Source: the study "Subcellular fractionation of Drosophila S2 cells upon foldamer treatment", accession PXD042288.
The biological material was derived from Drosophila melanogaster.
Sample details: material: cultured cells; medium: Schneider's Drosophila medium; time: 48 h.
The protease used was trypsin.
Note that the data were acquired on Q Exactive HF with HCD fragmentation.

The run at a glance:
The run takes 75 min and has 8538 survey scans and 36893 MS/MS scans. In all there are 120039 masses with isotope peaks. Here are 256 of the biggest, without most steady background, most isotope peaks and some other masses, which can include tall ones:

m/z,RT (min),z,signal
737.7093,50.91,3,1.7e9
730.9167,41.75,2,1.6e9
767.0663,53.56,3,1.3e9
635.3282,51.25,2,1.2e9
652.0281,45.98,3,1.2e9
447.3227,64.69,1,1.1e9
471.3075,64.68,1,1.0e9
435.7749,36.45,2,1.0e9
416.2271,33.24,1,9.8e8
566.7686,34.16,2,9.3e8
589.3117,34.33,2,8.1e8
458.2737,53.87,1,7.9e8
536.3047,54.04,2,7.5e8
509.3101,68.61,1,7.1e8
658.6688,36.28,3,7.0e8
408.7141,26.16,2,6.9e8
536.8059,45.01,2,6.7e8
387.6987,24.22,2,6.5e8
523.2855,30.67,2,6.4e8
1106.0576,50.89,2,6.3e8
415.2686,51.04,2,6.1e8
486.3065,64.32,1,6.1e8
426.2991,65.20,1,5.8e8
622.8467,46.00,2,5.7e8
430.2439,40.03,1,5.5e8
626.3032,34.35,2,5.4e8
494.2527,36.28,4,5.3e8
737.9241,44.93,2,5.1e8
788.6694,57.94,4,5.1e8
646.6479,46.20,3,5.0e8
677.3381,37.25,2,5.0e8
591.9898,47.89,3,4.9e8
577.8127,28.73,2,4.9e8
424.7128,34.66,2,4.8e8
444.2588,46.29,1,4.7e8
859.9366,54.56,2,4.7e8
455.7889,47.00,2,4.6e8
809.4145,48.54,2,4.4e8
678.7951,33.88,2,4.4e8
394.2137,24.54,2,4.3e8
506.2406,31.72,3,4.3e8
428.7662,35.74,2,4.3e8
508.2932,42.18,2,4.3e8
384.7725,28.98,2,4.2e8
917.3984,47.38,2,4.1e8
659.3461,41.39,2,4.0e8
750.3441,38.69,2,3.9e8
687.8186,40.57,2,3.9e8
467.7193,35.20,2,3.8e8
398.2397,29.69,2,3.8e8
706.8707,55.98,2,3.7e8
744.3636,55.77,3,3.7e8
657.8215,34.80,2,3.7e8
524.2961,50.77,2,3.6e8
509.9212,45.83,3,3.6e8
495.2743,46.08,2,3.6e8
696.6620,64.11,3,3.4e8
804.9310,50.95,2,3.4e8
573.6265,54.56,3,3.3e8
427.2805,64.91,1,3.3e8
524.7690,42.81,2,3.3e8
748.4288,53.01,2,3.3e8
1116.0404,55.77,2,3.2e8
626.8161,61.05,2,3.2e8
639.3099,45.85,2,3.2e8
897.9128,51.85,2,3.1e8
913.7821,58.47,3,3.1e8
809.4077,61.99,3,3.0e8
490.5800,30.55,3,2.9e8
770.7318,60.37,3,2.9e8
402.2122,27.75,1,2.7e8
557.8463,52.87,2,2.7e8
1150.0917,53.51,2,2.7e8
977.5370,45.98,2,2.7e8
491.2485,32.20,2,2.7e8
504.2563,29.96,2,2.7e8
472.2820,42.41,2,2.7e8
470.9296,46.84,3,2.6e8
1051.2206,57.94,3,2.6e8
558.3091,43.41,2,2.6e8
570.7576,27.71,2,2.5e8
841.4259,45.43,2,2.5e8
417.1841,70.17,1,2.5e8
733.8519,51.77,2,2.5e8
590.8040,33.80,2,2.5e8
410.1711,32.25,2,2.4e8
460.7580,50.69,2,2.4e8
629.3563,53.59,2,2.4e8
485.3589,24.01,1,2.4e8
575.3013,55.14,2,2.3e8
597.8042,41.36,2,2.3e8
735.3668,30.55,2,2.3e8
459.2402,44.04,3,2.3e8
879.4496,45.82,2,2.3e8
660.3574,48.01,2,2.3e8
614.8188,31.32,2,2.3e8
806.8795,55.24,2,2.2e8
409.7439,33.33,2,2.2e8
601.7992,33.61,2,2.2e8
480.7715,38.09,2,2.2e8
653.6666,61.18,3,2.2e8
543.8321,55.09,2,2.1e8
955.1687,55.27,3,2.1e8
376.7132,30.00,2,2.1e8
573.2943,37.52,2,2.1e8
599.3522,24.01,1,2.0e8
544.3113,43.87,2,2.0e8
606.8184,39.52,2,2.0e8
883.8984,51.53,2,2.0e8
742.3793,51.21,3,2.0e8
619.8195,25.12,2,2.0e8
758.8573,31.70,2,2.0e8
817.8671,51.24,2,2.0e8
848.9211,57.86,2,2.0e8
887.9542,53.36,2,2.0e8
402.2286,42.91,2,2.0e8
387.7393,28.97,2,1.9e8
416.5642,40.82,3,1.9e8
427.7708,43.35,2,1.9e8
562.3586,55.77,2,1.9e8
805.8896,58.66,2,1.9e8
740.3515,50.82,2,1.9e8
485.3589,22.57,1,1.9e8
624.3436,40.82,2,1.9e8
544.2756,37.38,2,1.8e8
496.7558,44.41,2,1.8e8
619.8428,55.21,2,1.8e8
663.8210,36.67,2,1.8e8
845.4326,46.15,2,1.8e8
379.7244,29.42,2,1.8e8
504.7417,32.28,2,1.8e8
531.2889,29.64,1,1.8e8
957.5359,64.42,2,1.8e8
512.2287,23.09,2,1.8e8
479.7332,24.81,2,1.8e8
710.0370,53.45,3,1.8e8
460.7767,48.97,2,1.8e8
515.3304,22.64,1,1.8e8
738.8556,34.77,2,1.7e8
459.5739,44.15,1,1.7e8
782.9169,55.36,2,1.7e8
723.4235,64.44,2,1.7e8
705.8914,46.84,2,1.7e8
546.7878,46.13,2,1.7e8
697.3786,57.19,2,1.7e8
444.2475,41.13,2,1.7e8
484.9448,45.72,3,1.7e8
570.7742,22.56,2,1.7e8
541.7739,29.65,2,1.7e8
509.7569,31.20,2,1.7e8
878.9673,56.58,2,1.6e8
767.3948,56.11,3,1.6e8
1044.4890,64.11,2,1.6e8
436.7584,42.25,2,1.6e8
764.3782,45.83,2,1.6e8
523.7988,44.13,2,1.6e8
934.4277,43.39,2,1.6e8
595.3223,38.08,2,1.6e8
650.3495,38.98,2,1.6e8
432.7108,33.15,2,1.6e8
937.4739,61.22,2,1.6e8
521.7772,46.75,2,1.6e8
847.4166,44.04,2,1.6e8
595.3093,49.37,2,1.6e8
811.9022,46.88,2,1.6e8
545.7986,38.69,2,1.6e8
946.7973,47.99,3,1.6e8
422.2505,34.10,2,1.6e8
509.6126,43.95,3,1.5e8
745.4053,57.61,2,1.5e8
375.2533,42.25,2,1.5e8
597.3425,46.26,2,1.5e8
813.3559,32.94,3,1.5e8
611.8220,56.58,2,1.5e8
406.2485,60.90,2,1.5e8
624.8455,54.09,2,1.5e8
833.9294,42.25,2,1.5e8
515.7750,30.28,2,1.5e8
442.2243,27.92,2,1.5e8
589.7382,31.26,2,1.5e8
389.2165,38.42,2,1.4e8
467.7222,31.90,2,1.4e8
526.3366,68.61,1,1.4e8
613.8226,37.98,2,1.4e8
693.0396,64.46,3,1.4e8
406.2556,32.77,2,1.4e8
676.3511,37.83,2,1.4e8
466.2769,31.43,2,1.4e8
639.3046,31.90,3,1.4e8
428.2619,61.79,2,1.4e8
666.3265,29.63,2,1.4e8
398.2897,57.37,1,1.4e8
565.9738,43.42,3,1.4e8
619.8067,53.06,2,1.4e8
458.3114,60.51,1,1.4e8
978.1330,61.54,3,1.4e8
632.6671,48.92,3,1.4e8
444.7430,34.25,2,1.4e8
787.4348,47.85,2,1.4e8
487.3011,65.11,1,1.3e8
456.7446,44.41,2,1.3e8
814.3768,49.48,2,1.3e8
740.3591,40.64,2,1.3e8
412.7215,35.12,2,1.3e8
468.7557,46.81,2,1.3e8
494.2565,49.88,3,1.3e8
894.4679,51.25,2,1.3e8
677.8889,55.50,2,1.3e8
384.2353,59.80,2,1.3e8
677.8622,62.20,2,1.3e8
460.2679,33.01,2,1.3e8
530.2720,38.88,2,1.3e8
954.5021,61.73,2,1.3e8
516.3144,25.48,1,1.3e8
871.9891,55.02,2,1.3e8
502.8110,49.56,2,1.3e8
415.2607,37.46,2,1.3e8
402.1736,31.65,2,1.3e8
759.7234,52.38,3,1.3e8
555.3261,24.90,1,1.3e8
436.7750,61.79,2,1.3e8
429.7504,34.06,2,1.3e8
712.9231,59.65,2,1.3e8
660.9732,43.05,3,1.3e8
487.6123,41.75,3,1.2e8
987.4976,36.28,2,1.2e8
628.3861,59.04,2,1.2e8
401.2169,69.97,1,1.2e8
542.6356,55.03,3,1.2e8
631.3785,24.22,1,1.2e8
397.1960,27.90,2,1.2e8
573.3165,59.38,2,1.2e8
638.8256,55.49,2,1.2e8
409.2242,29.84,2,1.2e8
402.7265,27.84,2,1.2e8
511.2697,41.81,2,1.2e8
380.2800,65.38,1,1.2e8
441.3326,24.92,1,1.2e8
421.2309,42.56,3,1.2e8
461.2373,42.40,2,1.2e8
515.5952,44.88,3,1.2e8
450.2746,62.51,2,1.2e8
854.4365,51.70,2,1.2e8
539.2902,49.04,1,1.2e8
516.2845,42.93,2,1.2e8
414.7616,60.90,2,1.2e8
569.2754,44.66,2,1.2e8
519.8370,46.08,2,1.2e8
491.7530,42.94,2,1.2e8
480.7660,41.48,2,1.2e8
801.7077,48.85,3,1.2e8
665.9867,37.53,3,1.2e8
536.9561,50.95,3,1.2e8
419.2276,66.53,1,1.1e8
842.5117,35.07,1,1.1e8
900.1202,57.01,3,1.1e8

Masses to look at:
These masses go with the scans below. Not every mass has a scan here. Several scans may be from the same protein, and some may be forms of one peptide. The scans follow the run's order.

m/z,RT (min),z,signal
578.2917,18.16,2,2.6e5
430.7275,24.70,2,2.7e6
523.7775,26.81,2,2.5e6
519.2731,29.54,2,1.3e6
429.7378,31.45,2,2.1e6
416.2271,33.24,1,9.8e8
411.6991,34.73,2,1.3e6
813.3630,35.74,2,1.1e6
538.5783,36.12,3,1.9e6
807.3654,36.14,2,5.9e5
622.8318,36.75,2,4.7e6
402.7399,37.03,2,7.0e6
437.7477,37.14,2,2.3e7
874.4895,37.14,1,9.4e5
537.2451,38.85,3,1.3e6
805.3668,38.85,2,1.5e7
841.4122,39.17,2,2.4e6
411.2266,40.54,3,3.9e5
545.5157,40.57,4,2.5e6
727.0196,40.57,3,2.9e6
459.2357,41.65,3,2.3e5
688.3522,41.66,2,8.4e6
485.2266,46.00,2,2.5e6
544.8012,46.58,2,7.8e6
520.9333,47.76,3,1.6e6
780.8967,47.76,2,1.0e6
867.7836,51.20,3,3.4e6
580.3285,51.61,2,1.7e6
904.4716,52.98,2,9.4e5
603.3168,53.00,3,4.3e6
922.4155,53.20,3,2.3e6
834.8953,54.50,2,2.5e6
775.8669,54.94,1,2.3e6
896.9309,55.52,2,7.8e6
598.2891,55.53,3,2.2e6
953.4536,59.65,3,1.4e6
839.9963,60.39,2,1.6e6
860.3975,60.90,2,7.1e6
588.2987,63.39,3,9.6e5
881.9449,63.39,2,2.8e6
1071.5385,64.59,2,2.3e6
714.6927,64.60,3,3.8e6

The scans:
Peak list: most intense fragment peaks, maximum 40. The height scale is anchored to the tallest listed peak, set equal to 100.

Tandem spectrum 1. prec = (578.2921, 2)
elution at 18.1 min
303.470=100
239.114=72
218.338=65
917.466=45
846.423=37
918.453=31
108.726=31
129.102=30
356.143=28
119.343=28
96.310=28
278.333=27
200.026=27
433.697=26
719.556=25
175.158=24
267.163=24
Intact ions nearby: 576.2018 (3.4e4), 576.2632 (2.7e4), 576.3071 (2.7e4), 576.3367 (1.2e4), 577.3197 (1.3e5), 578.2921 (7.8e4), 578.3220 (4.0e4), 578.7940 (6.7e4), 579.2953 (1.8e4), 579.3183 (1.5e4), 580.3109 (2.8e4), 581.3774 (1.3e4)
What each peak is: 846.423 (y8); 917.466 (y9 +A); 239.114 (b2 +TH); 129.102 (y1-H2O)
First choice: THAEVQGSAQK
P(correct): 0.60

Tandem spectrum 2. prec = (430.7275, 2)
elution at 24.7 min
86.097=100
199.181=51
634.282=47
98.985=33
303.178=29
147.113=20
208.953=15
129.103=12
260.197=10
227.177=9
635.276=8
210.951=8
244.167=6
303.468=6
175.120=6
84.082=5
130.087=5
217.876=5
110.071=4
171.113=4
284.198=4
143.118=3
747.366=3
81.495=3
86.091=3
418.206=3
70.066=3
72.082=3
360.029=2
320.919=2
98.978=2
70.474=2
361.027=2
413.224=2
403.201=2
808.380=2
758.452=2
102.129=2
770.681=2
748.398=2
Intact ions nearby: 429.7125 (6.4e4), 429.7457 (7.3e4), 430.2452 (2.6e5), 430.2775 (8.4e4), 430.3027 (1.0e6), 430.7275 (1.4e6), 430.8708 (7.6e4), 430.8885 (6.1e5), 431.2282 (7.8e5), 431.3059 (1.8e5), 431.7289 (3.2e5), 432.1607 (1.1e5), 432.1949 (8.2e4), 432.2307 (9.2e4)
What each peak is: 175.120 (y1 +R); 303.178 (y2 +Q); 418.206 (y3 +D); 634.282 (y5 +SE); 747.366 (y6 +I); 227.177 (b2 +LI); 199.181 (a2); 86.097 (immonium L/I)
First choice: LISEDQR
P(correct): 0.95

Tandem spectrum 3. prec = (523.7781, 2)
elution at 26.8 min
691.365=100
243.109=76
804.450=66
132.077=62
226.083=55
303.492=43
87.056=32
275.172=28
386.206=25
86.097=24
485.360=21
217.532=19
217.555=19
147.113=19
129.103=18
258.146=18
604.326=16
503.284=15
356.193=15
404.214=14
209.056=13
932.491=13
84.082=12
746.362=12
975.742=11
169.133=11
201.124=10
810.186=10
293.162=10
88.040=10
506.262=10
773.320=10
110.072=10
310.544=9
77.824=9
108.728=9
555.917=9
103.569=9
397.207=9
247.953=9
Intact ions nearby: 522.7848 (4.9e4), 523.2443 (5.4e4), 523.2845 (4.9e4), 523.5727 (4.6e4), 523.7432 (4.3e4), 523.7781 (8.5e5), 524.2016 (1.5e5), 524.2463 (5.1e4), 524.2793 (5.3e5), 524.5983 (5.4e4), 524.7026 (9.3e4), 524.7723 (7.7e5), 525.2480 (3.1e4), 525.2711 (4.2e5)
What each peak is: 147.113 (y1 +K); 275.172 (y2 +Q); 404.214 (y3 +E); 503.284 (y4 +V); 604.326 (y5 +T); 691.365 (y6 +S); 804.450 (y7 +L); 243.109 (b2 +NQ); 356.193 (b3 +L); 129.103 (y1-H2O); 258.146 (y2-NH3); 386.206 (y3-H2O); 226.083 (b2-NH3); 87.056 (a1); 201.124 (internal LS); 84.082 (immonium K-NH3); 86.097 (immonium L/I)
First choice: NQLSTVEQK
P(correct): 0.99

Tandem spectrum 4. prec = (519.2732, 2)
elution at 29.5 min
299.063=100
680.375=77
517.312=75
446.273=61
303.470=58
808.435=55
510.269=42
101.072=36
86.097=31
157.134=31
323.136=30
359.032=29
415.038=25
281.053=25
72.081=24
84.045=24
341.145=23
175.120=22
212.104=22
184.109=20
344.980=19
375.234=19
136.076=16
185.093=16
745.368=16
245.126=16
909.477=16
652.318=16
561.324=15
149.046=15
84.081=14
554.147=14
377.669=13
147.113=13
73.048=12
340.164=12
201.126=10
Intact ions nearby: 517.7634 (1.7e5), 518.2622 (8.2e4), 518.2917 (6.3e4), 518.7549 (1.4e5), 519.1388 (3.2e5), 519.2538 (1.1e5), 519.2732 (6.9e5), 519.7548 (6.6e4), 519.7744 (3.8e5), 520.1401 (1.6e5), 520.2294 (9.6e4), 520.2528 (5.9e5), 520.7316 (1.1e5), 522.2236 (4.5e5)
What each peak is: 175.120 (y1 +R); 375.234 (y3 +LS); 446.273 (y4 +A); 517.312 (y5 +A); 680.375 (y6 +Y); 808.435 (y7 +Q); 909.477 (y8 +T); 245.126 (y2-NH3); 212.104 (b2-H2O); 340.164 (b3-H2O); 341.145 (b3-NH3); 101.072 (a1); 510.269 (prec-H2O 2+); 201.126 (internal LS); 84.045 (immonium Q-NH3); 86.097 (immonium L/I); 136.076 (immonium Y)
First choice: QTQYAALSR
P(correct): 0.99

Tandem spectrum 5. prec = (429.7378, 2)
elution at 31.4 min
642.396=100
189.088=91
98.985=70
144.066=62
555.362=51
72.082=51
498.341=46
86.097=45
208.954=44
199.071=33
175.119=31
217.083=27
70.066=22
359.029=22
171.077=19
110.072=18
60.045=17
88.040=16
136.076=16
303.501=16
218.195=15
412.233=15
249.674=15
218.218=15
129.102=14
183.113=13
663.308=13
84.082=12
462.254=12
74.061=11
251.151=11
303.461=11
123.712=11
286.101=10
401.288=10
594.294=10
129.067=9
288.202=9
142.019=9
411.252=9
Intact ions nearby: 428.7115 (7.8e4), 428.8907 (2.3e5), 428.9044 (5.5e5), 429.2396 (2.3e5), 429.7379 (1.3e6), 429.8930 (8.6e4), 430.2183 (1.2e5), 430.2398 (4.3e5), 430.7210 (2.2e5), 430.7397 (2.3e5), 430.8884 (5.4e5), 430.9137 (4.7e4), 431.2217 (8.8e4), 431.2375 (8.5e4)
What each peak is: 175.119 (y1 +R); 288.202 (y2 +L); 401.288 (y3 +I); 498.341 (y4 +P); 249.674 (y4 2+); 555.362 (y5 +G); 642.396 (y6 +S); 217.083 (b2 +DT); 199.071 (b2-H2O); 286.101 (b3-H2O); 88.040 (a1); 189.088 (a2); 60.045 (immonium S); 70.066 (immonium P); 74.061 (immonium T); 86.097 (immonium L/I)
First choice: DTSGPILR
P(correct): 0.99

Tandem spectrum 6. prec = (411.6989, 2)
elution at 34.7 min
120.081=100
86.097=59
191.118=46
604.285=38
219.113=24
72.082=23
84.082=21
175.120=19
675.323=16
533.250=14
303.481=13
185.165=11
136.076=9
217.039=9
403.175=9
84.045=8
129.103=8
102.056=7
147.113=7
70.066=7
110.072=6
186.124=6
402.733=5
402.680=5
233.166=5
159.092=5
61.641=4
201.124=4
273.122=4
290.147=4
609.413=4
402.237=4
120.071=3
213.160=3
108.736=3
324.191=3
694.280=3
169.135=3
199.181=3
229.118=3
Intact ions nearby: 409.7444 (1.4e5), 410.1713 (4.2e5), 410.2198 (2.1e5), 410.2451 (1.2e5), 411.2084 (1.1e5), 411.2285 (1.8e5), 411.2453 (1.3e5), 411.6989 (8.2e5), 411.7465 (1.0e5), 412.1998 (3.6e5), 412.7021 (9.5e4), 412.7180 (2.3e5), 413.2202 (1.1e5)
What each peak is: 175.120 (y1 +R); 604.285 (y5); 675.323 (y6 +A); 219.113 (b2 +FA); 290.147 (b3 +A); 533.250 (b5 +GW); 273.122 (y2-NH3); 191.118 (a2); 120.081 (immonium F); 159.092 (immonium W)
First choice: FAAGWDR
P(correct): 0.99

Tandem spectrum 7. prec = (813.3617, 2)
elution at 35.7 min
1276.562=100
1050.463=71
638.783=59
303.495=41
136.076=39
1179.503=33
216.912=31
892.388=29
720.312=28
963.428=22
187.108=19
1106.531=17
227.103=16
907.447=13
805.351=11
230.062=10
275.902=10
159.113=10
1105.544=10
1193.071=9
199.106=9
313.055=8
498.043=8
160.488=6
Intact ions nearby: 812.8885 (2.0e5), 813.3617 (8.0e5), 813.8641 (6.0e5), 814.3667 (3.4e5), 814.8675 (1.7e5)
What each peak is: 805.351 (y6); 892.388 (y7 +S); 963.428 (y8 +A); 1050.463 (y9 +S); 1179.503 (y10 +E); 1276.562 (y11 +P); 638.783 (y11 2+); 720.312 (y12 2+ +Y); 187.108 (b2 +SV); 159.113 (a2); 199.106 (internal PE-CO); 227.103 (internal PE); 136.076 (immonium Y)
First choice: SVYPESASNNEW[Oxidation]AR
P(correct): 0.65

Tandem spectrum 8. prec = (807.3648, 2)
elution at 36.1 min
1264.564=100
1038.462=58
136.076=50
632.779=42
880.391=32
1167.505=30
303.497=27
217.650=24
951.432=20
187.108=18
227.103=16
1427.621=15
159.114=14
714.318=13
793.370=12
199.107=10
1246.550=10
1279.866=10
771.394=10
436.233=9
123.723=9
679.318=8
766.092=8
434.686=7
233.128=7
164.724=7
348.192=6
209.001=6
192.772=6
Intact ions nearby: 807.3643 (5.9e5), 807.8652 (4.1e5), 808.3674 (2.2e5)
What each peak is: 436.233 (y3 +W[Trp->Kynurenin]AR); 679.318 (y5 +NE); 793.370 (y6 +N); 880.391 (y7 +S); 951.432 (y8 +A); 1038.462 (y9 +S); 1167.505 (y10 +E); 1264.564 (y11 +P); 632.779 (y11 2+); 1427.621 (y12 +Y); 714.318 (y12 2+); 187.108 (b2 +SV); 1246.550 (y11-H2O); 159.114 (a2); 199.107 (internal PE-CO); 227.103 (internal PE); 136.076 (immonium Y)
First choice: SVYPESASNNEW[Trp->Kynurenin]AR
P(correct): 0.85

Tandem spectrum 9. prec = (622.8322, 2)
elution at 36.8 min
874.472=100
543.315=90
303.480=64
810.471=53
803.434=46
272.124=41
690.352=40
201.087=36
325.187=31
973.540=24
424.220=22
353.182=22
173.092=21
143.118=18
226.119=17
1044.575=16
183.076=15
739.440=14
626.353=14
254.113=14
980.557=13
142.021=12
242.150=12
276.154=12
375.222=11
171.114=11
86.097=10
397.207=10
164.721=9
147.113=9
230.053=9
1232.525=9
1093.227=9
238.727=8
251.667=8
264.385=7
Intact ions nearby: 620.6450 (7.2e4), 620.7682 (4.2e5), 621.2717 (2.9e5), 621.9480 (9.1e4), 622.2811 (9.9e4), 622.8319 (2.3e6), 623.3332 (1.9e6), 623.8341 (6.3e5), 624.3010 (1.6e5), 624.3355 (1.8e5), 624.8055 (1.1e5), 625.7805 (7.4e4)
What each peak is: 147.113 (y1 +K); 276.154 (y2 +E); 375.222 (y3 +V); 543.315 (y5 +PA); 690.352 (y6 +M[Oxidation]); 803.434 (y7 +L); 874.472 (y8 +A); 973.540 (y9 +V); 1044.575 (y10 +A); 201.087 (b2 +EA); 272.124 (b3 +A); 626.353 (y6-CH4SO); 739.440 (y7-CH4SO); 810.471 (y8-CH4SO); 183.076 (b2-H2O); 254.113 (b3-H2O); 353.182 (b4-H2O); 424.220 (b5-H2O); 173.092 (a2); 143.118 (internal AV-CO); 171.114 (internal AV); 242.150 (internal AAV); 397.207 (internal PAVE); 86.097 (immonium L/I)
First choice: EAAVALM[Oxidation]PAVEK
P(correct): 0.99

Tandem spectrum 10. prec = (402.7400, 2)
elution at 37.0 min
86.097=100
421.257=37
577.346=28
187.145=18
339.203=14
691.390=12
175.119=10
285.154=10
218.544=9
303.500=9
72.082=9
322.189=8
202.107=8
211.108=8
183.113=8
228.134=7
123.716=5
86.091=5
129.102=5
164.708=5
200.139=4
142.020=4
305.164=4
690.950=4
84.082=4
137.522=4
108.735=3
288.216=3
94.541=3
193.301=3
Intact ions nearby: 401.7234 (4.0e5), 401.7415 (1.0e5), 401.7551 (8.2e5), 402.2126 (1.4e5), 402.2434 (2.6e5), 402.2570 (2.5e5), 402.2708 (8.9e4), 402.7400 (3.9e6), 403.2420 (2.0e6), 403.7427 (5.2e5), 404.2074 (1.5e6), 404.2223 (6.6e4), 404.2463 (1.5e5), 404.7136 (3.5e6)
What each peak is: 175.119 (y1 +R); 322.189 (y2 +F); 421.257 (y3 +V); 577.346 (y5 +GV); 691.390 (y6 +N); 228.134 (b2 +LN); 285.154 (b3 +G); 305.164 (y2-NH3); 211.108 (b2-NH3); 200.139 (a2); 72.082 (immonium V); 86.097 (immonium L/I)
First choice: LNGVVFR
P(correct): 0.99

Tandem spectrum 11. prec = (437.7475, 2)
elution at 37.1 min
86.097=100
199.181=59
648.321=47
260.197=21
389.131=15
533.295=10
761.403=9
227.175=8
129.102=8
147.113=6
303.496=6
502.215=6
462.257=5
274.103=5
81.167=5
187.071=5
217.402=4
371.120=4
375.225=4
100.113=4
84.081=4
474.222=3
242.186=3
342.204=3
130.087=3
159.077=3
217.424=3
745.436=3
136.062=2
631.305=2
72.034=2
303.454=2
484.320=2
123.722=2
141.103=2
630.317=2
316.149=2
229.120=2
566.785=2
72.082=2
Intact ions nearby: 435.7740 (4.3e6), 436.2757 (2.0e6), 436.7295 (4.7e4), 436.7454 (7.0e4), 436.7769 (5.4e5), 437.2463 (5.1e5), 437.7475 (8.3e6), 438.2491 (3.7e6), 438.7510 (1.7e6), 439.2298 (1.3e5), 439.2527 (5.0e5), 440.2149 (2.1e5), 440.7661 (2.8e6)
What each peak is: 147.113 (y1 +K); 260.197 (y2 +L); 375.225 (y3 +D); 462.257 (y4 +S); 533.295 (y5 +A); 648.321 (y6 +D); 761.403 (y7 +I); 227.175 (b2 +LI); 342.204 (b3 +D); 129.102 (y1-H2O); 130.087 (y1-NH3); 242.186 (y2-H2O); 630.317 (y6-H2O); 316.149 (y6-NH3 2+); 199.181 (a2); 159.077 (internal AS); 187.071 (internal DA); 229.120 (internal ID); 274.103 (internal DAS); 389.131 (internal DASD); 84.081 (immonium K-NH3); 86.097 (immonium L/I)
First choice: LIDASDLK
P(correct): 0.99

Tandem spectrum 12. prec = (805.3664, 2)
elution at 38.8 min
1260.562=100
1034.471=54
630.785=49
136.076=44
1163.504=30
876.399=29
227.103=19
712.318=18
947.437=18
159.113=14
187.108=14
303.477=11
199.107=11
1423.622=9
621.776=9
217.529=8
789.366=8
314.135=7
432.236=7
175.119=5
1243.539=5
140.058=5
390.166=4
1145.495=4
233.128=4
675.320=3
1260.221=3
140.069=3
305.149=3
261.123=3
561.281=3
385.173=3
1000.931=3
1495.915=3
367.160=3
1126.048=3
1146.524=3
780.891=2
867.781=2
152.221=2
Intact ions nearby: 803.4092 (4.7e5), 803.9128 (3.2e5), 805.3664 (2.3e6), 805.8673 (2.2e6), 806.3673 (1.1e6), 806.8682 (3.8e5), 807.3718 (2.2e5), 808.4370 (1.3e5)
Relative to scan 8, this peptide measures about 4.00 Da lighter. Recurring here: that scan's b2. Shifted by that mass: scan 8's y3 to 432.236, y5 to 675.320, y6 to 789.366, y7 to 876.399, y8 to 947.437.
What each peak is: 175.119 (y1 +R); 432.236 (y3 +WA); 561.281 (y4 +E); 675.320 (y5 +N); 789.366 (y6 +N); 876.399 (y7 +S); 947.437 (y8 +A); 1034.471 (y9 +S); 1163.504 (y10 +E); 1260.562 (y11 +P); 630.785 (y11 2+); 1423.622 (y12 +Y); 712.318 (y12 2+); 187.108 (b2 +SV); 1145.495 (y10-H2O); 1243.539 (y11-NH3); 621.776 (y11-H2O 2+); 159.113 (a2); 199.107 (internal PE-CO); 227.103 (internal PE); 233.128 (internal YP-CO); 261.123 (internal YP); 314.135 (internal PES); 385.173 (internal PESA); 390.166 (internal YPE); 136.076 (immonium Y)
First choice: SVYPESASNNEWAR
P(correct): 0.99

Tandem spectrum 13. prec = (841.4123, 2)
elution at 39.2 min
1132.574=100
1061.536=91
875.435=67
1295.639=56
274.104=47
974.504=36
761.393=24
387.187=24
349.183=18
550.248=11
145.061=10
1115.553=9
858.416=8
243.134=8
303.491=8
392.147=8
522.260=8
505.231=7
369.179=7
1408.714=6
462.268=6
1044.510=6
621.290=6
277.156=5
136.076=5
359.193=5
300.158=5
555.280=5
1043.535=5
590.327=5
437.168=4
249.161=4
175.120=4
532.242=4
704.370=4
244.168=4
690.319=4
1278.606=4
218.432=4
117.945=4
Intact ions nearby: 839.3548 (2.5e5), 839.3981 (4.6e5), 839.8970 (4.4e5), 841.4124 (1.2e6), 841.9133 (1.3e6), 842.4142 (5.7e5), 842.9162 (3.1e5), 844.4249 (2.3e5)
What each peak is: 175.120 (y1 +R); 349.183 (y3 +SS); 462.268 (y4 +I); 590.327 (y5 +Q); 704.370 (y6 +N); 761.393 (y7 +G); 875.435 (y8 +N); 974.504 (y9 +V); 1061.536 (y10 +S); 1132.574 (y11 +A); 1295.639 (y12 +Y); 1408.714 (y13 +L); 145.061 (b2 +SG); 274.104 (b3 +E); 387.187 (b4 +L); 550.248 (b5 +Y); 621.290 (b6 +A); 858.416 (y8-NH3); 1043.535 (y10-H2O); 1044.510 (y10-NH3); 1115.553 (y11-NH3); 1278.606 (y12-NH3); 369.179 (b4-H2O); 532.242 (b5-H2O); 359.193 (a4); 522.260 (a5); 243.134 (internal EL); 249.161 (internal LY-CO); 277.156 (internal LY); 300.158 (internal GEL); 136.076 (immonium Y)
First choice: SGELYASVNGNQISSR
P(correct): 0.99

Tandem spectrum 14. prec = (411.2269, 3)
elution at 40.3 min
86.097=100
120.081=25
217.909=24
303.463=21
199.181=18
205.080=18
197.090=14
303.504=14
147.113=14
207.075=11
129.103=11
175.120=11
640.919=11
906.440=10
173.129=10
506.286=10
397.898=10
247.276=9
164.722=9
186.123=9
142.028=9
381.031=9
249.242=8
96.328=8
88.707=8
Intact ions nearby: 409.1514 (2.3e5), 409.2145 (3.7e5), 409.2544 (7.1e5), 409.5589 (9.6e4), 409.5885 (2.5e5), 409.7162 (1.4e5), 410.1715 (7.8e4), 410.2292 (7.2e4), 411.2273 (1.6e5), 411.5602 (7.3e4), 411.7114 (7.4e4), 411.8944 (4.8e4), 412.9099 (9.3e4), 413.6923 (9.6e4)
What each peak is: nothing assigned
First choice: unknown

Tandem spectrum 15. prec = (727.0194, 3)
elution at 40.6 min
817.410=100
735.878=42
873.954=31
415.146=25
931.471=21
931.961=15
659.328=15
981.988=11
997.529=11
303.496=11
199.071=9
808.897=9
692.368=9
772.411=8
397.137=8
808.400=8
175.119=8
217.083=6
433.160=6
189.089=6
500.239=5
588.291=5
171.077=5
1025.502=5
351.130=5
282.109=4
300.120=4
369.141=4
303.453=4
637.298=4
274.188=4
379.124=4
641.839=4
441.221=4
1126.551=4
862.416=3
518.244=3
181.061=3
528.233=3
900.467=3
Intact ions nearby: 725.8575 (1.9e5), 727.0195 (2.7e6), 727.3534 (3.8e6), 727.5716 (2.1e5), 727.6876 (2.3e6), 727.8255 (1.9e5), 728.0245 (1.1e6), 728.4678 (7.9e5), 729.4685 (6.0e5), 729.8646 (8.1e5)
What each peak is: 175.119 (y1 +R); 441.221 (y3 +HE); 588.291 (y4 +F); 659.328 (y5 +A); 772.411 (y6 +L); 900.467 (y7 +Q); 997.529 (y8 +P); 641.839 (y10 2+ +RE); 692.368 (y11 2+ +T); 735.878 (y12 2+ +S); 817.410 (y13 2+ +Y); 873.954 (y14 2+ +I); 931.471 (y15 2+ +D); 981.988 (y16 2+ +T); 1025.502 (y17 2+ +S); 217.083 (b2 +ES); 433.160 (b4 +TD); 808.400 (y13-H2O 2+); 808.897 (y13-NH3 2+); 199.071 (b2-H2O); 300.120 (b3-H2O); 415.146 (b4-H2O); 528.233 (b5-H2O); 518.244 (b9-H2O 2+); 189.089 (a2)
First choice: ESTDIYSTREPQLAFHER
P(correct): 0.99

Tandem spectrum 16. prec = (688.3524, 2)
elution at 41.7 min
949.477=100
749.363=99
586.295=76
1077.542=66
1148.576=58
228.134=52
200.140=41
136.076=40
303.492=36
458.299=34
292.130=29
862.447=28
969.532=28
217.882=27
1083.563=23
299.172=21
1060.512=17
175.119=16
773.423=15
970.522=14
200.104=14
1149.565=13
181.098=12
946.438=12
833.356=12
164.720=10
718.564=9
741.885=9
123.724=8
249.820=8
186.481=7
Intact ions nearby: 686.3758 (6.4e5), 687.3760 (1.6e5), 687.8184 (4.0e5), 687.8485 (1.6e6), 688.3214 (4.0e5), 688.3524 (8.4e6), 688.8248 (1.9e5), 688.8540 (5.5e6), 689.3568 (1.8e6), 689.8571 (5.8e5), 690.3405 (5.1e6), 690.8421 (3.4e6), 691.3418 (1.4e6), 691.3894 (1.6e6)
What each peak is: 175.119 (y1 +R); 586.295 (y6); 749.363 (y7 +Y); 862.447 (y8 +I); 949.477 (y9 +S); 1077.542 (y10 +Q); 1148.576 (y11 +A); 228.134 (b2 +NL); 299.172 (b3 +A); 1060.512 (y10-NH3); 200.140 (a2); 200.104 (internal AQ); 136.076 (immonium Y)
First choice: NLAQSIYPAGADR
P(correct): 0.99

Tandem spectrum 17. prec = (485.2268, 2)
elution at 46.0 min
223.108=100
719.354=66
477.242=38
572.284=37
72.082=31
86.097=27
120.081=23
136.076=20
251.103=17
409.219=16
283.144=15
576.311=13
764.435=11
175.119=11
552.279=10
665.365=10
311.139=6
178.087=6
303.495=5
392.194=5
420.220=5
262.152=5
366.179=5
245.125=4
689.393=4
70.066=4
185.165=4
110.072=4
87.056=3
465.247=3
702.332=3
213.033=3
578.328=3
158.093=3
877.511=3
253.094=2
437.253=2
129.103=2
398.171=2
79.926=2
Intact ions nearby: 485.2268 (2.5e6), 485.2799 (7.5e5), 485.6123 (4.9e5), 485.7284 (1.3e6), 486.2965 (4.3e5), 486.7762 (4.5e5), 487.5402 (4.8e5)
What each peak is: 175.119 (y1 +R); 262.152 (y2 +S); 409.219 (y3 +F); 572.284 (y4 +Y); 719.354 (y5 +F); 251.103 (b2 +SY); 398.171 (b3 +F); 158.093 (y1-NH3); 245.125 (y2-NH3); 392.194 (y3-NH3); 702.332 (y5-NH3); 223.108 (a2); 283.144 (internal YF-CO); 311.139 (internal YF); 120.081 (immonium F); 136.076 (immonium Y)
First choice: SYFYFSR
P(correct): 0.99
Probable second peptide in the scan: SVIHDIVLVGGSTR, 3+, precursor 484.94. Ions: 420.220 (y4); 437.253 (b4); 477.242 (y5); 552.279 (b5); 576.311 (y6); 665.365 (b6); 689.393 (y7); 764.435 (b7); 877.511 (b8)

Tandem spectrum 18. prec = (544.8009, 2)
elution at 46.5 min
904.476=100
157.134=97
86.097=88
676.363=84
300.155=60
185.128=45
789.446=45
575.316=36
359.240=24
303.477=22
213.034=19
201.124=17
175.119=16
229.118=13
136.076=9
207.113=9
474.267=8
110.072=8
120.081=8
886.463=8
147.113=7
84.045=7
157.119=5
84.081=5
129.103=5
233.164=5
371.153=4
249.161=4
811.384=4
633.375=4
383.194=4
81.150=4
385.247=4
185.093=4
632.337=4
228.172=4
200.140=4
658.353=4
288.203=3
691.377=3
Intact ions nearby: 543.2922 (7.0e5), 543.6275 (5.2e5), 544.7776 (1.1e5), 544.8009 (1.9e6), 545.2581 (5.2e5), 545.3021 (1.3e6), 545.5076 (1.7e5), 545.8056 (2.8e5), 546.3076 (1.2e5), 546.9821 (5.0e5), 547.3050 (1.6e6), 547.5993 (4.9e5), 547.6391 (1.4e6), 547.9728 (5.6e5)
What each peak is: 175.119 (y1 +R); 288.203 (y2 +L); 359.240 (y3 +A); 474.267 (y4 +D); 575.316 (y5 +T); 676.363 (y6 +T); 789.446 (y7 +L); 904.476 (y8 +D); 185.128 (b2 +AL); 300.155 (b3 +D); 658.353 (y6-H2O); 886.463 (y8-H2O); 157.134 (a2); 201.124 (internal LD-CO); 229.118 (internal LD); 86.097 (immonium L/I)
First choice: ALDLTTDALR
P(correct): 0.99

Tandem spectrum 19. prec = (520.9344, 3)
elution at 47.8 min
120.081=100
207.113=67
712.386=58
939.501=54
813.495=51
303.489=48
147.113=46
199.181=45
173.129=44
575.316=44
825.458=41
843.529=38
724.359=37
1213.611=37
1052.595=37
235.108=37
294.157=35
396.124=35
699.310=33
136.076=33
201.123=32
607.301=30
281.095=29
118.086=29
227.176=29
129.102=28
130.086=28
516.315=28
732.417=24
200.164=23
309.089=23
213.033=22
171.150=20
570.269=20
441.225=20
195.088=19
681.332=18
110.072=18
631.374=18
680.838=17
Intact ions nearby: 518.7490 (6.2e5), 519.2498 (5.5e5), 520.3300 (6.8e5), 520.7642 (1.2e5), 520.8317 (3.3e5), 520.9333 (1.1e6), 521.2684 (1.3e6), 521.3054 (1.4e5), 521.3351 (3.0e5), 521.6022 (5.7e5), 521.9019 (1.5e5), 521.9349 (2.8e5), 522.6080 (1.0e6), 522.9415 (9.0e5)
What each peak is: 147.113 (y1 +K); 575.316 (y5); 712.386 (y6 +H); 825.458 (y7 +L); 939.501 (y8 +N); 1052.595 (y9 +L); 1213.611 (y10 +C[+58.0055]); 607.301 (y10 2+); 680.838 (y11 2+ +F); 724.359 (y12 2+ +S); 201.123 (b2 +IS); 129.102 (y1-H2O); 130.086 (y1-NH3); 173.129 (a2); 207.113 (internal SF-CO); 235.108 (internal SF); 281.095 (internal FC[+58.0055]-CO); 309.089 (internal FC[+58.0055]); 396.124 (internal SFC[+58.0055]); 110.072 (immonium H); 120.081 (immonium F)
First choice: ISFC[+58.0055]LNLHNQSVK
P(correct): 0.90

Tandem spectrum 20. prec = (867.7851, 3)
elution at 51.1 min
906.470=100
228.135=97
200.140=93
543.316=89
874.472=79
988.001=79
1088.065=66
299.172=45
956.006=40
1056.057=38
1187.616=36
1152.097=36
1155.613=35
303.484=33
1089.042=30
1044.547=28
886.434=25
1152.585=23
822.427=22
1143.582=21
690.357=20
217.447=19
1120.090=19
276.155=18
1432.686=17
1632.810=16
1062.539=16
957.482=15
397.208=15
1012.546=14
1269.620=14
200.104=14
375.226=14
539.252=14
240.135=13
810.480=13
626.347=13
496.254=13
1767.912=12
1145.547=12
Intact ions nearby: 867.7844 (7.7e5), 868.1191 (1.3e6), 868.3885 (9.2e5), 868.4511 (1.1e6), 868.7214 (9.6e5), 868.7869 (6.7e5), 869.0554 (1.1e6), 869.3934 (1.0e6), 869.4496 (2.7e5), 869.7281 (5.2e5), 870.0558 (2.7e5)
Against scan 9, this peptide measures about 1356.68 Da heavier. Recurring here: that scan's y2, y3, y5, y6 and y8.
What each peak is: 276.155 (y2 +EK); 375.226 (y3 +V); 543.316 (y5 +PA); 690.357 (y6 +M[Oxidation]); 874.472 (y8 +AL); 822.427 (y16 2+); 906.470 (y18 2+ +PA); 988.001 (y19 2+ +Y); 1044.547 (y20 2+ +I); 1088.065 (y21 2+ +S); 1152.097 (y22 2+ +Q); 1187.616 (y23 2+ +A); 228.135 (b2 +NL); 299.172 (b3 +A); 810.480 (y8-CH4SO); 956.006 (y19-CH4SO 2+); 1012.546 (y20-CH4SO 2+); 1056.057 (y21-CH4SO 2+); 1120.090 (y22-CH4SO 2+); 1143.582 (y22-NH3 2+); 1155.613 (y23-CH4SO 2+); 496.254 (b5-H2O); 200.140 (a2); 200.104 (internal AQ); 397.208 (internal PAVE)
First choice: NLAQSIYPAGADREAAVALM[Oxidation]PAVEK
P(correct): 0.99

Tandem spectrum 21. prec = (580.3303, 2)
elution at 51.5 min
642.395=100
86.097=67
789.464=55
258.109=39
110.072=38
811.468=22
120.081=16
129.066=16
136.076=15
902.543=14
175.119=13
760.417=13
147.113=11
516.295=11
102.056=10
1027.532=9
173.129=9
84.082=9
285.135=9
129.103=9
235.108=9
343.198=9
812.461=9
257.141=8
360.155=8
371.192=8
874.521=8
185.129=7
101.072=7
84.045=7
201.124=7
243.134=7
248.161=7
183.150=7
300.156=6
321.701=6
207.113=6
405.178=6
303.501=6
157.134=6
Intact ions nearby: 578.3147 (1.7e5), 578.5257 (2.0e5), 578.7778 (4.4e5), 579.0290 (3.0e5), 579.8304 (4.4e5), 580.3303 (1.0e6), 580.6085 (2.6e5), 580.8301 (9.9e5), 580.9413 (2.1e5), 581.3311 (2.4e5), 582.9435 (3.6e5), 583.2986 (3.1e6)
What each peak is: 175.119 (y1 +R); 642.395 (y6); 321.701 (y6 2+); 789.464 (y7 +F); 902.543 (y8 +I); 516.295 (y9 2+ +E); 129.066 (b2 +AG); 258.109 (b3 +E); 371.192 (b4 +I); 101.072 (a2); 343.198 (a4); 243.134 (internal EI); 300.156 (internal GEI); 84.045 (immonium E-H2O); 86.097 (immonium L/I); 102.056 (immonium E); 120.081 (immonium F)
First choice: AGEIFPASVLR
P(correct): 0.99

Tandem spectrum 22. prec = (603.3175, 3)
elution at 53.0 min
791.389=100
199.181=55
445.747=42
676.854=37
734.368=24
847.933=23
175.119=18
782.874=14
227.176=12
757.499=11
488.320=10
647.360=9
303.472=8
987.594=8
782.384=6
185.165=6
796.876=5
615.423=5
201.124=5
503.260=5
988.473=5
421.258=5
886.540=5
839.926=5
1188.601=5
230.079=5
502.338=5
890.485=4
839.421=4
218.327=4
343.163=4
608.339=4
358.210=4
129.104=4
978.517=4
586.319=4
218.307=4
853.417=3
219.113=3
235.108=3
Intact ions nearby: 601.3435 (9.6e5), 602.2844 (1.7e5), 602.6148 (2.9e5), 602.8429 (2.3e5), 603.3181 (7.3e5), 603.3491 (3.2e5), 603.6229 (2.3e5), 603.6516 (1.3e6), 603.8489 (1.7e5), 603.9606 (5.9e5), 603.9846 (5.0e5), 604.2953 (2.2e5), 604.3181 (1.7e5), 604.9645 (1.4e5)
What each peak is: 175.119 (y1 +R); 421.258 (y3 +FV); 890.485 (y7); 445.747 (y7 2+); 503.260 (y8 2+ +D); 676.854 (y11 2+ +FSL); 734.368 (y12 2+ +D); 791.389 (y13 2+ +N); 847.933 (y14 2+ +L); 227.176 (b2 +LL); 1188.601 (y10-NH3); 782.384 (y13-H2O 2+); 782.874 (y13-NH3 2+); 839.421 (y14-NH3 2+); 988.473 (b9-NH3); 199.181 (a2); 201.124 (internal SL); 230.079 (internal ND); 235.108 (internal FS); 343.163 (internal LND); 839.926 (y14-NH3 2+ iso1)
First choice: LLNDFSLDSRPEFVR
P(correct): 0.99
Probable second peptide in the scan: FATEAAITILR, 2+, precursor 603.35. Ions: 219.113 (b2); 502.338 (y4); 615.423 (y5); 757.499 (y7); 886.540 (y8)

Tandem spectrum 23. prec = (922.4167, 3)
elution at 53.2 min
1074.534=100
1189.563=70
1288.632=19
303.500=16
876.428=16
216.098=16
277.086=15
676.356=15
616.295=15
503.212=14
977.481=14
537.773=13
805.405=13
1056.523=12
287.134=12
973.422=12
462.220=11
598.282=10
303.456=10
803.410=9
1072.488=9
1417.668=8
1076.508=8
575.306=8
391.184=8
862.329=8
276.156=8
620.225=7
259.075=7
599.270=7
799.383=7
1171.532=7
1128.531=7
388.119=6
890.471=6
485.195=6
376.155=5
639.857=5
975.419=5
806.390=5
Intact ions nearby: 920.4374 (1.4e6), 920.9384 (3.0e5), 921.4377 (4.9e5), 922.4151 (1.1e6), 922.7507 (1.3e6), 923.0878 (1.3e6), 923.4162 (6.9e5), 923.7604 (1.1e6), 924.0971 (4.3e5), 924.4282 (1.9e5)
What each peak is: 276.156 (y2 +EK); 391.184 (y3 +D); 462.220 (y4 +A); 575.306 (y5 +L); 676.356 (y6 +T); 805.405 (y7 +E); 876.428 (y8 +A); 977.481 (y9 +T); 1074.534 (y10 +P); 537.773 (y10 2+); 1189.563 (y11 +D); 1288.632 (y12 +V); 1417.668 (y13 +E); 216.098 (b2 +TN); 287.134 (b3 +A); 503.212 (b5 +TD); 616.295 (b6 +I); 973.422 (b10); 1072.488 (b11 +V); 1056.523 (y10-H2O); 1171.532 (y11-H2O); 485.195 (b5-H2O); 598.282 (b6-H2O); 599.270 (b6-NH3); 259.075 (internal EM[Oxidation]-H2O); 277.086 (internal EM[Oxidation]); 376.155 (internal VEM[Oxidation])
First choice: TNATDIGANDVEM[Oxidation]EVDPTAETLADEK
P(correct): 0.99

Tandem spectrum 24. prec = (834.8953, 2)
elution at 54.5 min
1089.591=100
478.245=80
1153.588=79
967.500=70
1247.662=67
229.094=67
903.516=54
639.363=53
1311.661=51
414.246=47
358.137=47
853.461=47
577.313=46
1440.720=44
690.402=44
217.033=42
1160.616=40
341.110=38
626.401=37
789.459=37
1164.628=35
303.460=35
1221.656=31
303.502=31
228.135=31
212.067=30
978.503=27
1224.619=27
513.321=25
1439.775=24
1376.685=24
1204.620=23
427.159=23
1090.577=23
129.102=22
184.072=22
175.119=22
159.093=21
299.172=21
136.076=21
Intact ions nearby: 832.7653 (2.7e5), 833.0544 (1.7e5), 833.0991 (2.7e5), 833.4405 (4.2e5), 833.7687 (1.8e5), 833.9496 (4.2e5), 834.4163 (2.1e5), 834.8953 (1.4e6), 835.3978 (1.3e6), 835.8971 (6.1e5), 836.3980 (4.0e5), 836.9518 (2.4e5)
What each peak is: 175.119 (y1 +R); 478.245 (y4 +GVM[Oxidation]); 577.313 (y5 +V); 690.402 (y6 +L); 853.461 (y7 +Y); 967.500 (y8 +N); 1153.588 (y9 +W); 1224.619 (y10 +A); 1311.661 (y11 +S); 229.094 (b2 +NN); 358.137 (b3 +E); 414.246 (y4-CH4SO); 626.401 (y6-CH4SO); 789.459 (y7-CH4SO); 1089.591 (y9-CH4SO); 1160.616 (y10-CH4SO); 1247.662 (y11-CH4SO); 212.067 (b2-NH3); 341.110 (b3-NH3); 427.159 (b4-H2O); 136.076 (immonium Y); 159.093 (immonium W)
First choice: NNESAWNYLVGVM[Oxidation]R
P(correct): 0.99

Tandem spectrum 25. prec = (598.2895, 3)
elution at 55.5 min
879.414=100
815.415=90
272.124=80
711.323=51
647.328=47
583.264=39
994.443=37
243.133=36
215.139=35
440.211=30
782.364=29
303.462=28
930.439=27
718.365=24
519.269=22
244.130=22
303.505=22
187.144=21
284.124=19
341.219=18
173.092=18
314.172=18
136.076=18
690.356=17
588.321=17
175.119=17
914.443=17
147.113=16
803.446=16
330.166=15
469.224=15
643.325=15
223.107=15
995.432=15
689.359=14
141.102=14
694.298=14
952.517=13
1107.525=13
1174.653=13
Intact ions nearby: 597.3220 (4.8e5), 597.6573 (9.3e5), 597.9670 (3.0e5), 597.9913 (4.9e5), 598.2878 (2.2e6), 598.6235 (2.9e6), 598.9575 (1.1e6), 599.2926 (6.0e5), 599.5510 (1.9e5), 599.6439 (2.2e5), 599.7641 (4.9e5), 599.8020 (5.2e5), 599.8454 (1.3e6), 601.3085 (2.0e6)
What each peak is: 175.119 (y1 +R); 469.224 (y3 +FM[Oxidation]); 583.264 (y4 +N); 711.323 (y5 +Q); 782.364 (y6 +A); 879.414 (y7 +P); 440.211 (y7 2+); 994.443 (y8 +D); 1107.525 (y9 +L); 272.124 (b3 +DGV); 914.443 (b9); 519.269 (y4-CH4SO); 647.328 (y5-CH4SO); 694.298 (y5-NH3); 718.365 (y6-CH4SO); 815.415 (y7-CH4SO); 930.439 (y8-CH4SO); 244.130 (a3); 173.092 (internal AT); 187.144 (internal TL-CO); 215.139 (internal TL); 243.133 (internal IE); 284.124 (internal DPA); 314.172 (internal IEA); 330.166 (internal TLD)
First choice: DGVIEATLDPAQNFM[Oxidation]R
P(correct): 0.99

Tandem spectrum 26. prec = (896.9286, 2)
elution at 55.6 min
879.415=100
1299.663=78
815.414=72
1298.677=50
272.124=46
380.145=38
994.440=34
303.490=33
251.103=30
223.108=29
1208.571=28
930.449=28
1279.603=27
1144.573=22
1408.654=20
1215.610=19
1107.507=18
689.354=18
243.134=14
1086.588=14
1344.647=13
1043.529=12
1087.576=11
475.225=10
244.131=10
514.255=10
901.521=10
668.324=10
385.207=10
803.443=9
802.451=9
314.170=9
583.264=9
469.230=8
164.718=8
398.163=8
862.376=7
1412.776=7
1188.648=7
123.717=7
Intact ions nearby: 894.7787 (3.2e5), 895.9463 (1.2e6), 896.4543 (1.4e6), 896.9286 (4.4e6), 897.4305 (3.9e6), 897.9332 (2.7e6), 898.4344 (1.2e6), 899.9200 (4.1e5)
Same neutral mass as scan 25, at another charge and at about the same time. Shared peaks include that scan's b3, y3, y4, y7, y8 and y9.
What each peak is: 469.230 (y3 +FM[Oxidation]R); 583.264 (y4 +N); 879.415 (y7 +PAQ); 994.440 (y8 +D); 1107.507 (y9 +L); 1208.571 (y10 +T); 1279.603 (y11 +A); 1408.654 (y12 +E); 272.124 (b3 +DGV); 385.207 (b4 +I); 514.255 (b5 +E); 815.414 (y7-CH4SO); 862.376 (y7-NH3); 1043.529 (y9-CH4SO); 1144.573 (y10-CH4SO); 1215.610 (y11-CH4SO); 1344.647 (y12-CH4SO); 668.324 (b7-H2O); 244.131 (a3); 314.170 (internal IEA)
First choice: DGVIEATLDPAQNFM[Oxidation]R
P(correct): 0.99

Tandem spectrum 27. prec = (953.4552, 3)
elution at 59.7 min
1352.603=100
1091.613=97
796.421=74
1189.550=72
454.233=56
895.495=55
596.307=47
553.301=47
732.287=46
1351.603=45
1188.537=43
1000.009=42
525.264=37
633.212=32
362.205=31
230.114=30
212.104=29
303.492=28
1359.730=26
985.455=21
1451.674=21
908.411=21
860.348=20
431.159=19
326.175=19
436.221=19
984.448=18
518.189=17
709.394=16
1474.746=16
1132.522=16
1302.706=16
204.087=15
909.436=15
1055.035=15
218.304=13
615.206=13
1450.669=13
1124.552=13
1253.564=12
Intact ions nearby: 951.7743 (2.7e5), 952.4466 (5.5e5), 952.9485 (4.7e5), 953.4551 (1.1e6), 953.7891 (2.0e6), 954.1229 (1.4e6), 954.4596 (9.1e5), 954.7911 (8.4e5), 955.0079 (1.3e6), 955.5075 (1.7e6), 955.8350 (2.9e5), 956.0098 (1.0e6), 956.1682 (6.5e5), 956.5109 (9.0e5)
What each peak is: 362.205 (y3 +SQK); 525.264 (y4 +Y); 596.307 (y5 +A); 709.394 (y6 +I); 796.421 (y7 +S); 895.495 (y8 +V); 1091.613 (y10 +PV); 1302.706 (y12 +PN); 1359.730 (y13 +G); 1474.746 (y14 +D); 1000.009 (y19 2+); 518.189 (b4); 633.212 (b5 +D); 732.287 (b6 +V); 860.348 (b7 +Q); 1055.035 (y20-H2O 2+); 615.206 (b5-H2O); 212.104 (internal PN); 431.159 (internal DWE)
First choice: SDWEDVQPLAQDDGPNPVVSIAYSQK
P(correct): 0.99

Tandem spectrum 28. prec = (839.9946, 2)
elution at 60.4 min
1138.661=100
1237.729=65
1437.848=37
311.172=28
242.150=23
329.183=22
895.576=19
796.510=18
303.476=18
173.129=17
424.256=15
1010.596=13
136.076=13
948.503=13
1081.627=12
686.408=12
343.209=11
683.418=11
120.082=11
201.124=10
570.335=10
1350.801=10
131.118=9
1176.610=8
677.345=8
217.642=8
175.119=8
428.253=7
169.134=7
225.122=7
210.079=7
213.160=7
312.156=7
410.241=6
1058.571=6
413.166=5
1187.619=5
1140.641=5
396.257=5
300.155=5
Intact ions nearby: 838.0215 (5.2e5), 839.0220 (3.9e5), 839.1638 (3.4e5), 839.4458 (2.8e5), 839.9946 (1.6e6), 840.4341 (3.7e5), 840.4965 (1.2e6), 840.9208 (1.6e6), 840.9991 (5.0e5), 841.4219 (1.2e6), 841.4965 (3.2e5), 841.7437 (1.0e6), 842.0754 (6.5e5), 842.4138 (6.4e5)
What each peak is: 175.119 (y1 +R); 343.209 (y3 +PA); 570.335 (y5 +NL); 683.418 (y6 +I); 796.510 (y7 +L); 895.576 (y8 +V); 1010.596 (y9 +D); 1081.627 (y10 +A); 1138.661 (y11 +G); 1237.729 (y12 +V); 1350.801 (y13 +I); 1437.848 (y14 +S); 242.150 (b2 +LQ); 329.183 (b3 +S); 225.122 (b2-NH3); 311.172 (b3-H2O); 312.156 (b3-NH3); 424.256 (b4-H2O); 173.129 (internal SI-CO); 201.124 (internal SI); 213.160 (internal IV); 428.253 (internal QSIV)
First choice: LQSIVGADVLINLPAR
P(correct): 0.99

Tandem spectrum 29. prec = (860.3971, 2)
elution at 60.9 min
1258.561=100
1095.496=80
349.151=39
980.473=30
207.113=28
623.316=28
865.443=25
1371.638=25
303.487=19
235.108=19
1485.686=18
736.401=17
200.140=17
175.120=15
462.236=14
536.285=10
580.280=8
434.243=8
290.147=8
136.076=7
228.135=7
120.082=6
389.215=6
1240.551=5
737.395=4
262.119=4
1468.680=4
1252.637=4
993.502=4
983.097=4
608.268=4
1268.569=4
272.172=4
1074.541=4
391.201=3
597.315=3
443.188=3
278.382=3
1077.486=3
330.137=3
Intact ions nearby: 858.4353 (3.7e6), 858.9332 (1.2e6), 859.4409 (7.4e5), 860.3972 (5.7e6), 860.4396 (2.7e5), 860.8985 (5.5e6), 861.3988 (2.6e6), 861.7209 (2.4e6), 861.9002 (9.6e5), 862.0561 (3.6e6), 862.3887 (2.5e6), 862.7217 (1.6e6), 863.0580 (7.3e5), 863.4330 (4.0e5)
What each peak is: 175.120 (y1 +R); 290.147 (y2 +D); 389.215 (y3 +V); 536.285 (y4 +F); 623.316 (y5 +S); 736.401 (y6 +L); 865.443 (y7 +E); 980.473 (y8 +D); 1095.496 (y9 +D); 1258.561 (y10 +Y); 1371.638 (y11 +L); 1485.686 (y12 +N); 235.108 (b2 +SF); 349.151 (b3 +N); 462.236 (b4 +L); 1077.486 (y9-H2O); 1240.551 (y10-H2O); 608.268 (b5-NH3); 207.113 (a2); 434.243 (a4); 200.140 (internal NL-CO); 228.135 (internal NL); 262.119 (internal FN); 391.201 (internal NLY); 120.082 (immonium F); 136.076 (immonium Y)
First choice: SFNLYDDELSFVDR
P(correct): 0.99

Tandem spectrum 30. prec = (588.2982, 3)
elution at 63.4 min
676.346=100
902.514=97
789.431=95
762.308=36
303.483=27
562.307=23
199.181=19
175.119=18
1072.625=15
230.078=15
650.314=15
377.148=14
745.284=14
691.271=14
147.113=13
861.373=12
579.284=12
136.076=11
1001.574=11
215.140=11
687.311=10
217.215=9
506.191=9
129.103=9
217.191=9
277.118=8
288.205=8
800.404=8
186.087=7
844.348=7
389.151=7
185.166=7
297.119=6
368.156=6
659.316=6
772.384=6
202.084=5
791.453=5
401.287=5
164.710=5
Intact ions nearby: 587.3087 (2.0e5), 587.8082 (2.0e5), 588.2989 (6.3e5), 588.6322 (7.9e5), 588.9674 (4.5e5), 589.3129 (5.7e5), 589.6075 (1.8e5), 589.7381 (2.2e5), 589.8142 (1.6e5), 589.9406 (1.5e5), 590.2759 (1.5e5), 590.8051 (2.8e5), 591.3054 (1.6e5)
What each peak is: 175.119 (y1 +R); 288.205 (y2 +L); 401.287 (y3 +L); 562.307 (y4 +C[+58.0055]); 676.346 (y5 +N); 789.431 (y6 +I); 902.514 (y7 +L); 1001.574 (y8 +V); 1072.625 (y9 +A); 230.078 (b2 +ND); 377.148 (b3 +F); 506.191 (b4 +E); 691.271 (b6 +GQ); 762.308 (b7 +A); 861.373 (b8 +V); 659.316 (y5-NH3); 745.284 (b7-NH3); 844.348 (b8-NH3); 202.084 (a2); 186.087 (internal GQ); 277.118 (internal FE); 389.151 (internal INC[+58.0055])
First choice: NDFEGQAVLINC[+58.0055]LLR
P(correct): 0.90

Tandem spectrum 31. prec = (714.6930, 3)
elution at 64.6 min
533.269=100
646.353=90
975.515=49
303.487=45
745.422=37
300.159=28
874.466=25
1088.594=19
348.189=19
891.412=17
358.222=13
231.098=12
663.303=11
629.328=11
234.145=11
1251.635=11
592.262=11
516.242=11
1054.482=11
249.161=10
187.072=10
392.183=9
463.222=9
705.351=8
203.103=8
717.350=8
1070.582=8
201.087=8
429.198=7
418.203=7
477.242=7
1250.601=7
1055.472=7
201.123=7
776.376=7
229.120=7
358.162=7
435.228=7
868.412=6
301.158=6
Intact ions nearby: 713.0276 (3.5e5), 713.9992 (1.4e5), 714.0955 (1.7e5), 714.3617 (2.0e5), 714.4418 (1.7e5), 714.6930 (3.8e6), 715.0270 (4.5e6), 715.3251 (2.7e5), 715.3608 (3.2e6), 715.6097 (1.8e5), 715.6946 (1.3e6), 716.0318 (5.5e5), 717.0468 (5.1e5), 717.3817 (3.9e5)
What each peak is: 234.145 (y2 +SK); 348.189 (y3 +N); 533.269 (y5 +GQ); 646.353 (y6 +I); 745.422 (y7 +V); 874.466 (y8 +E); 975.515 (y9 +T); 1088.594 (y10 +L); 187.072 (b2 +AD); 300.159 (b3 +L); 463.222 (b4 +Y); 663.303 (b6 +AE); 776.376 (b7 +L); 891.412 (b8 +D); 1054.482 (b9 +Y); 629.328 (y6-NH3); 1070.582 (y10-H2O); 516.242 (b5-H2O); 1250.601 (b11-H2O); 435.228 (a4); 201.087 (internal AE); 201.123 (internal DL-CO); 203.103 (internal TE-CO); 229.120 (internal DL); 231.098 (internal TE); 358.162 (internal ELD); 392.183 (internal DLY); 429.198 (internal AELD)
First choice: ADLYAELDYLTEVIGQNSK
P(correct): 0.98

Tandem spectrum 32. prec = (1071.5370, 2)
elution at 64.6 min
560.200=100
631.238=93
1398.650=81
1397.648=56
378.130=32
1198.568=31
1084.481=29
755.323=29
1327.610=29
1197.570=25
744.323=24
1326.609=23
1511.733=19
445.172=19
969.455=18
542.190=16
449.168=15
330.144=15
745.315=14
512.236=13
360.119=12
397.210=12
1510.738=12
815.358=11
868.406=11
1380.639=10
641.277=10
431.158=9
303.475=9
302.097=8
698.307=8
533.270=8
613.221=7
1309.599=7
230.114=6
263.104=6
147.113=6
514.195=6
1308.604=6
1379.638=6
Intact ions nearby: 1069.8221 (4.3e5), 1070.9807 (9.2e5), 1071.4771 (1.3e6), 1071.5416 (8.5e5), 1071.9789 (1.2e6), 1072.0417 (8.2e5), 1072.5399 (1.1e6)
What each peak is: 147.113 (y1 +K); 533.270 (y5); 1397.648 (b12); 1379.638 (b12-H2O); 1398.650 (b12 iso1)
First choice: ADLYAELDYLTEVIGQNSK
P(correct): 0.60

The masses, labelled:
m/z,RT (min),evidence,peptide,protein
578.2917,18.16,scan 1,THAEVQGSAQK (uncertain),"cin, if the peptide is right"
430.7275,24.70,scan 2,LISEDQR,Fnta
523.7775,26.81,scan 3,NQLSTVEQK,Fnta
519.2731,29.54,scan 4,QTQYAALSR,cin
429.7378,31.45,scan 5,DTSGPILR,cin
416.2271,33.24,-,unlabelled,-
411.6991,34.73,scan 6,FAAGWDR,cin
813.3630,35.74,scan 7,SVYPESASNNEW[Oxidation]AR (uncertain),"Rpn3, if the peptide is right"
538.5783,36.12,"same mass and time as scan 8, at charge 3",SVYPESASNNEW[Trp->Kynurenin]AR,Rpn3
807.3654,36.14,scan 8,SVYPESASNNEW[Trp->Kynurenin]AR,Rpn3
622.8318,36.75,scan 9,EAAVALM[Oxidation]PAVEK,Rpn3
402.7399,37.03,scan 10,LNGVVFR,Rpn3
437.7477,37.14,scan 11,LIDASDLK,Rpn3
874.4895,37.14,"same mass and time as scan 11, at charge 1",LIDASDLK,Rpn3
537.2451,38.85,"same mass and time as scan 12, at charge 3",SVYPESASNNEWAR,Rpn3
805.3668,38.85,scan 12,SVYPESASNNEWAR,Rpn3
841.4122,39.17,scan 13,SGELYASVNGNQISSR,cin
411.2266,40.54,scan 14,unlabelled,-
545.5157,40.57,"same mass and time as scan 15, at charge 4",ESTDIYSTREPQLAFHER,Rpn3
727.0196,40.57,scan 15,ESTDIYSTREPQLAFHER,Rpn3
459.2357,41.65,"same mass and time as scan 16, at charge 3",NLAQSIYPAGADR,Rpn3
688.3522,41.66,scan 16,NLAQSIYPAGADR,Rpn3
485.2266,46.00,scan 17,SYFYFSR,Rpn3
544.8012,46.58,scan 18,ALDLTTDALR,Fnta
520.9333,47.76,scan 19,ISFC[+58.0055]LNLHNQSVK,Rpn3
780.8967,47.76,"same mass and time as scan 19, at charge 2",ISFC[+58.0055]LNLHNQSVK,Rpn3
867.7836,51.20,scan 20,NLAQSIYPAGADREAAVALM[Oxidation]PAVEK,Rpn3
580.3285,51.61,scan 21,AGEIFPASVLR,cin
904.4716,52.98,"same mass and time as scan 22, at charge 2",LLNDFSLDSRPEFVR,cin
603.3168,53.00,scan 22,LLNDFSLDSRPEFVR,cin
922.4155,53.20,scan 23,TNATDIGANDVEM[Oxidation]EVDPTAETLADEK,Rpn3
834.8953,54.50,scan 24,NNESAWNYLVGVM[Oxidation]R,Fnta
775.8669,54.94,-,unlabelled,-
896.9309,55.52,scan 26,DGVIEATLDPAQNFM[Oxidation]R,Rpn3
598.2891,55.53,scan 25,DGVIEATLDPAQNFM[Oxidation]R,Rpn3
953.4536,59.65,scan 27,SDWEDVQPLAQDDGPNPVVSIAYSQK,Fnta
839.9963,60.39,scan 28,LQSIVGADVLINLPAR,cin
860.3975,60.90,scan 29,SFNLYDDELSFVDR,Fnta
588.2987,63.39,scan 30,NDFEGQAVLINC[+58.0055]LLR,Rpn3
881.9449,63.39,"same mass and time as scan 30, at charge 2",NDFEGQAVLINC[+58.0055]LLR,Rpn3
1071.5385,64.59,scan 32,ADLYAELDYLTEVIGQNSK (uncertain),"Fnta, if the peptide is right"
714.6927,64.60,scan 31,ADLYAELDYLTEVIGQNSK,Fnta

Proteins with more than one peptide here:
- Scans 2, 3, 18, 24, 27, 29 and 31: 7 peptides of Protein farnesyltransferase/geranylgeranyltransferase type-1 subunit alpha (Fnta, Q9VR31). These scans cover residues 21-46, 67-76, 97-115, 165-185, 223-236 and 323-331 of its 331 residues. Scan 32 may belong here too.
- Scans 4, 5, 6, 13, 21, 22 and 28: 7 peptides of Molybdenum cofactor synthesis protein cinnamon (cin, P39205). These scans cover residues 22-29, 109-117, 504-510, 522-536, 543-574 and 583-593 of its 601 residues. Scan 1 may belong here too.
- Scans 8, 9, 10, 11, 12, 15, 16, 17, 19, 20, 23, 25, 26 and 30: 12 peptides of Probable 26S proteasome non-ATPase regulatory subunit 3 (Rpn3, P25161). These scans cover residues 2-27, 71-102, 136-143, 171-177, 203-217, 235-248, 405-420 and 423-453 of its 494 residues. Scan 7 may belong here too.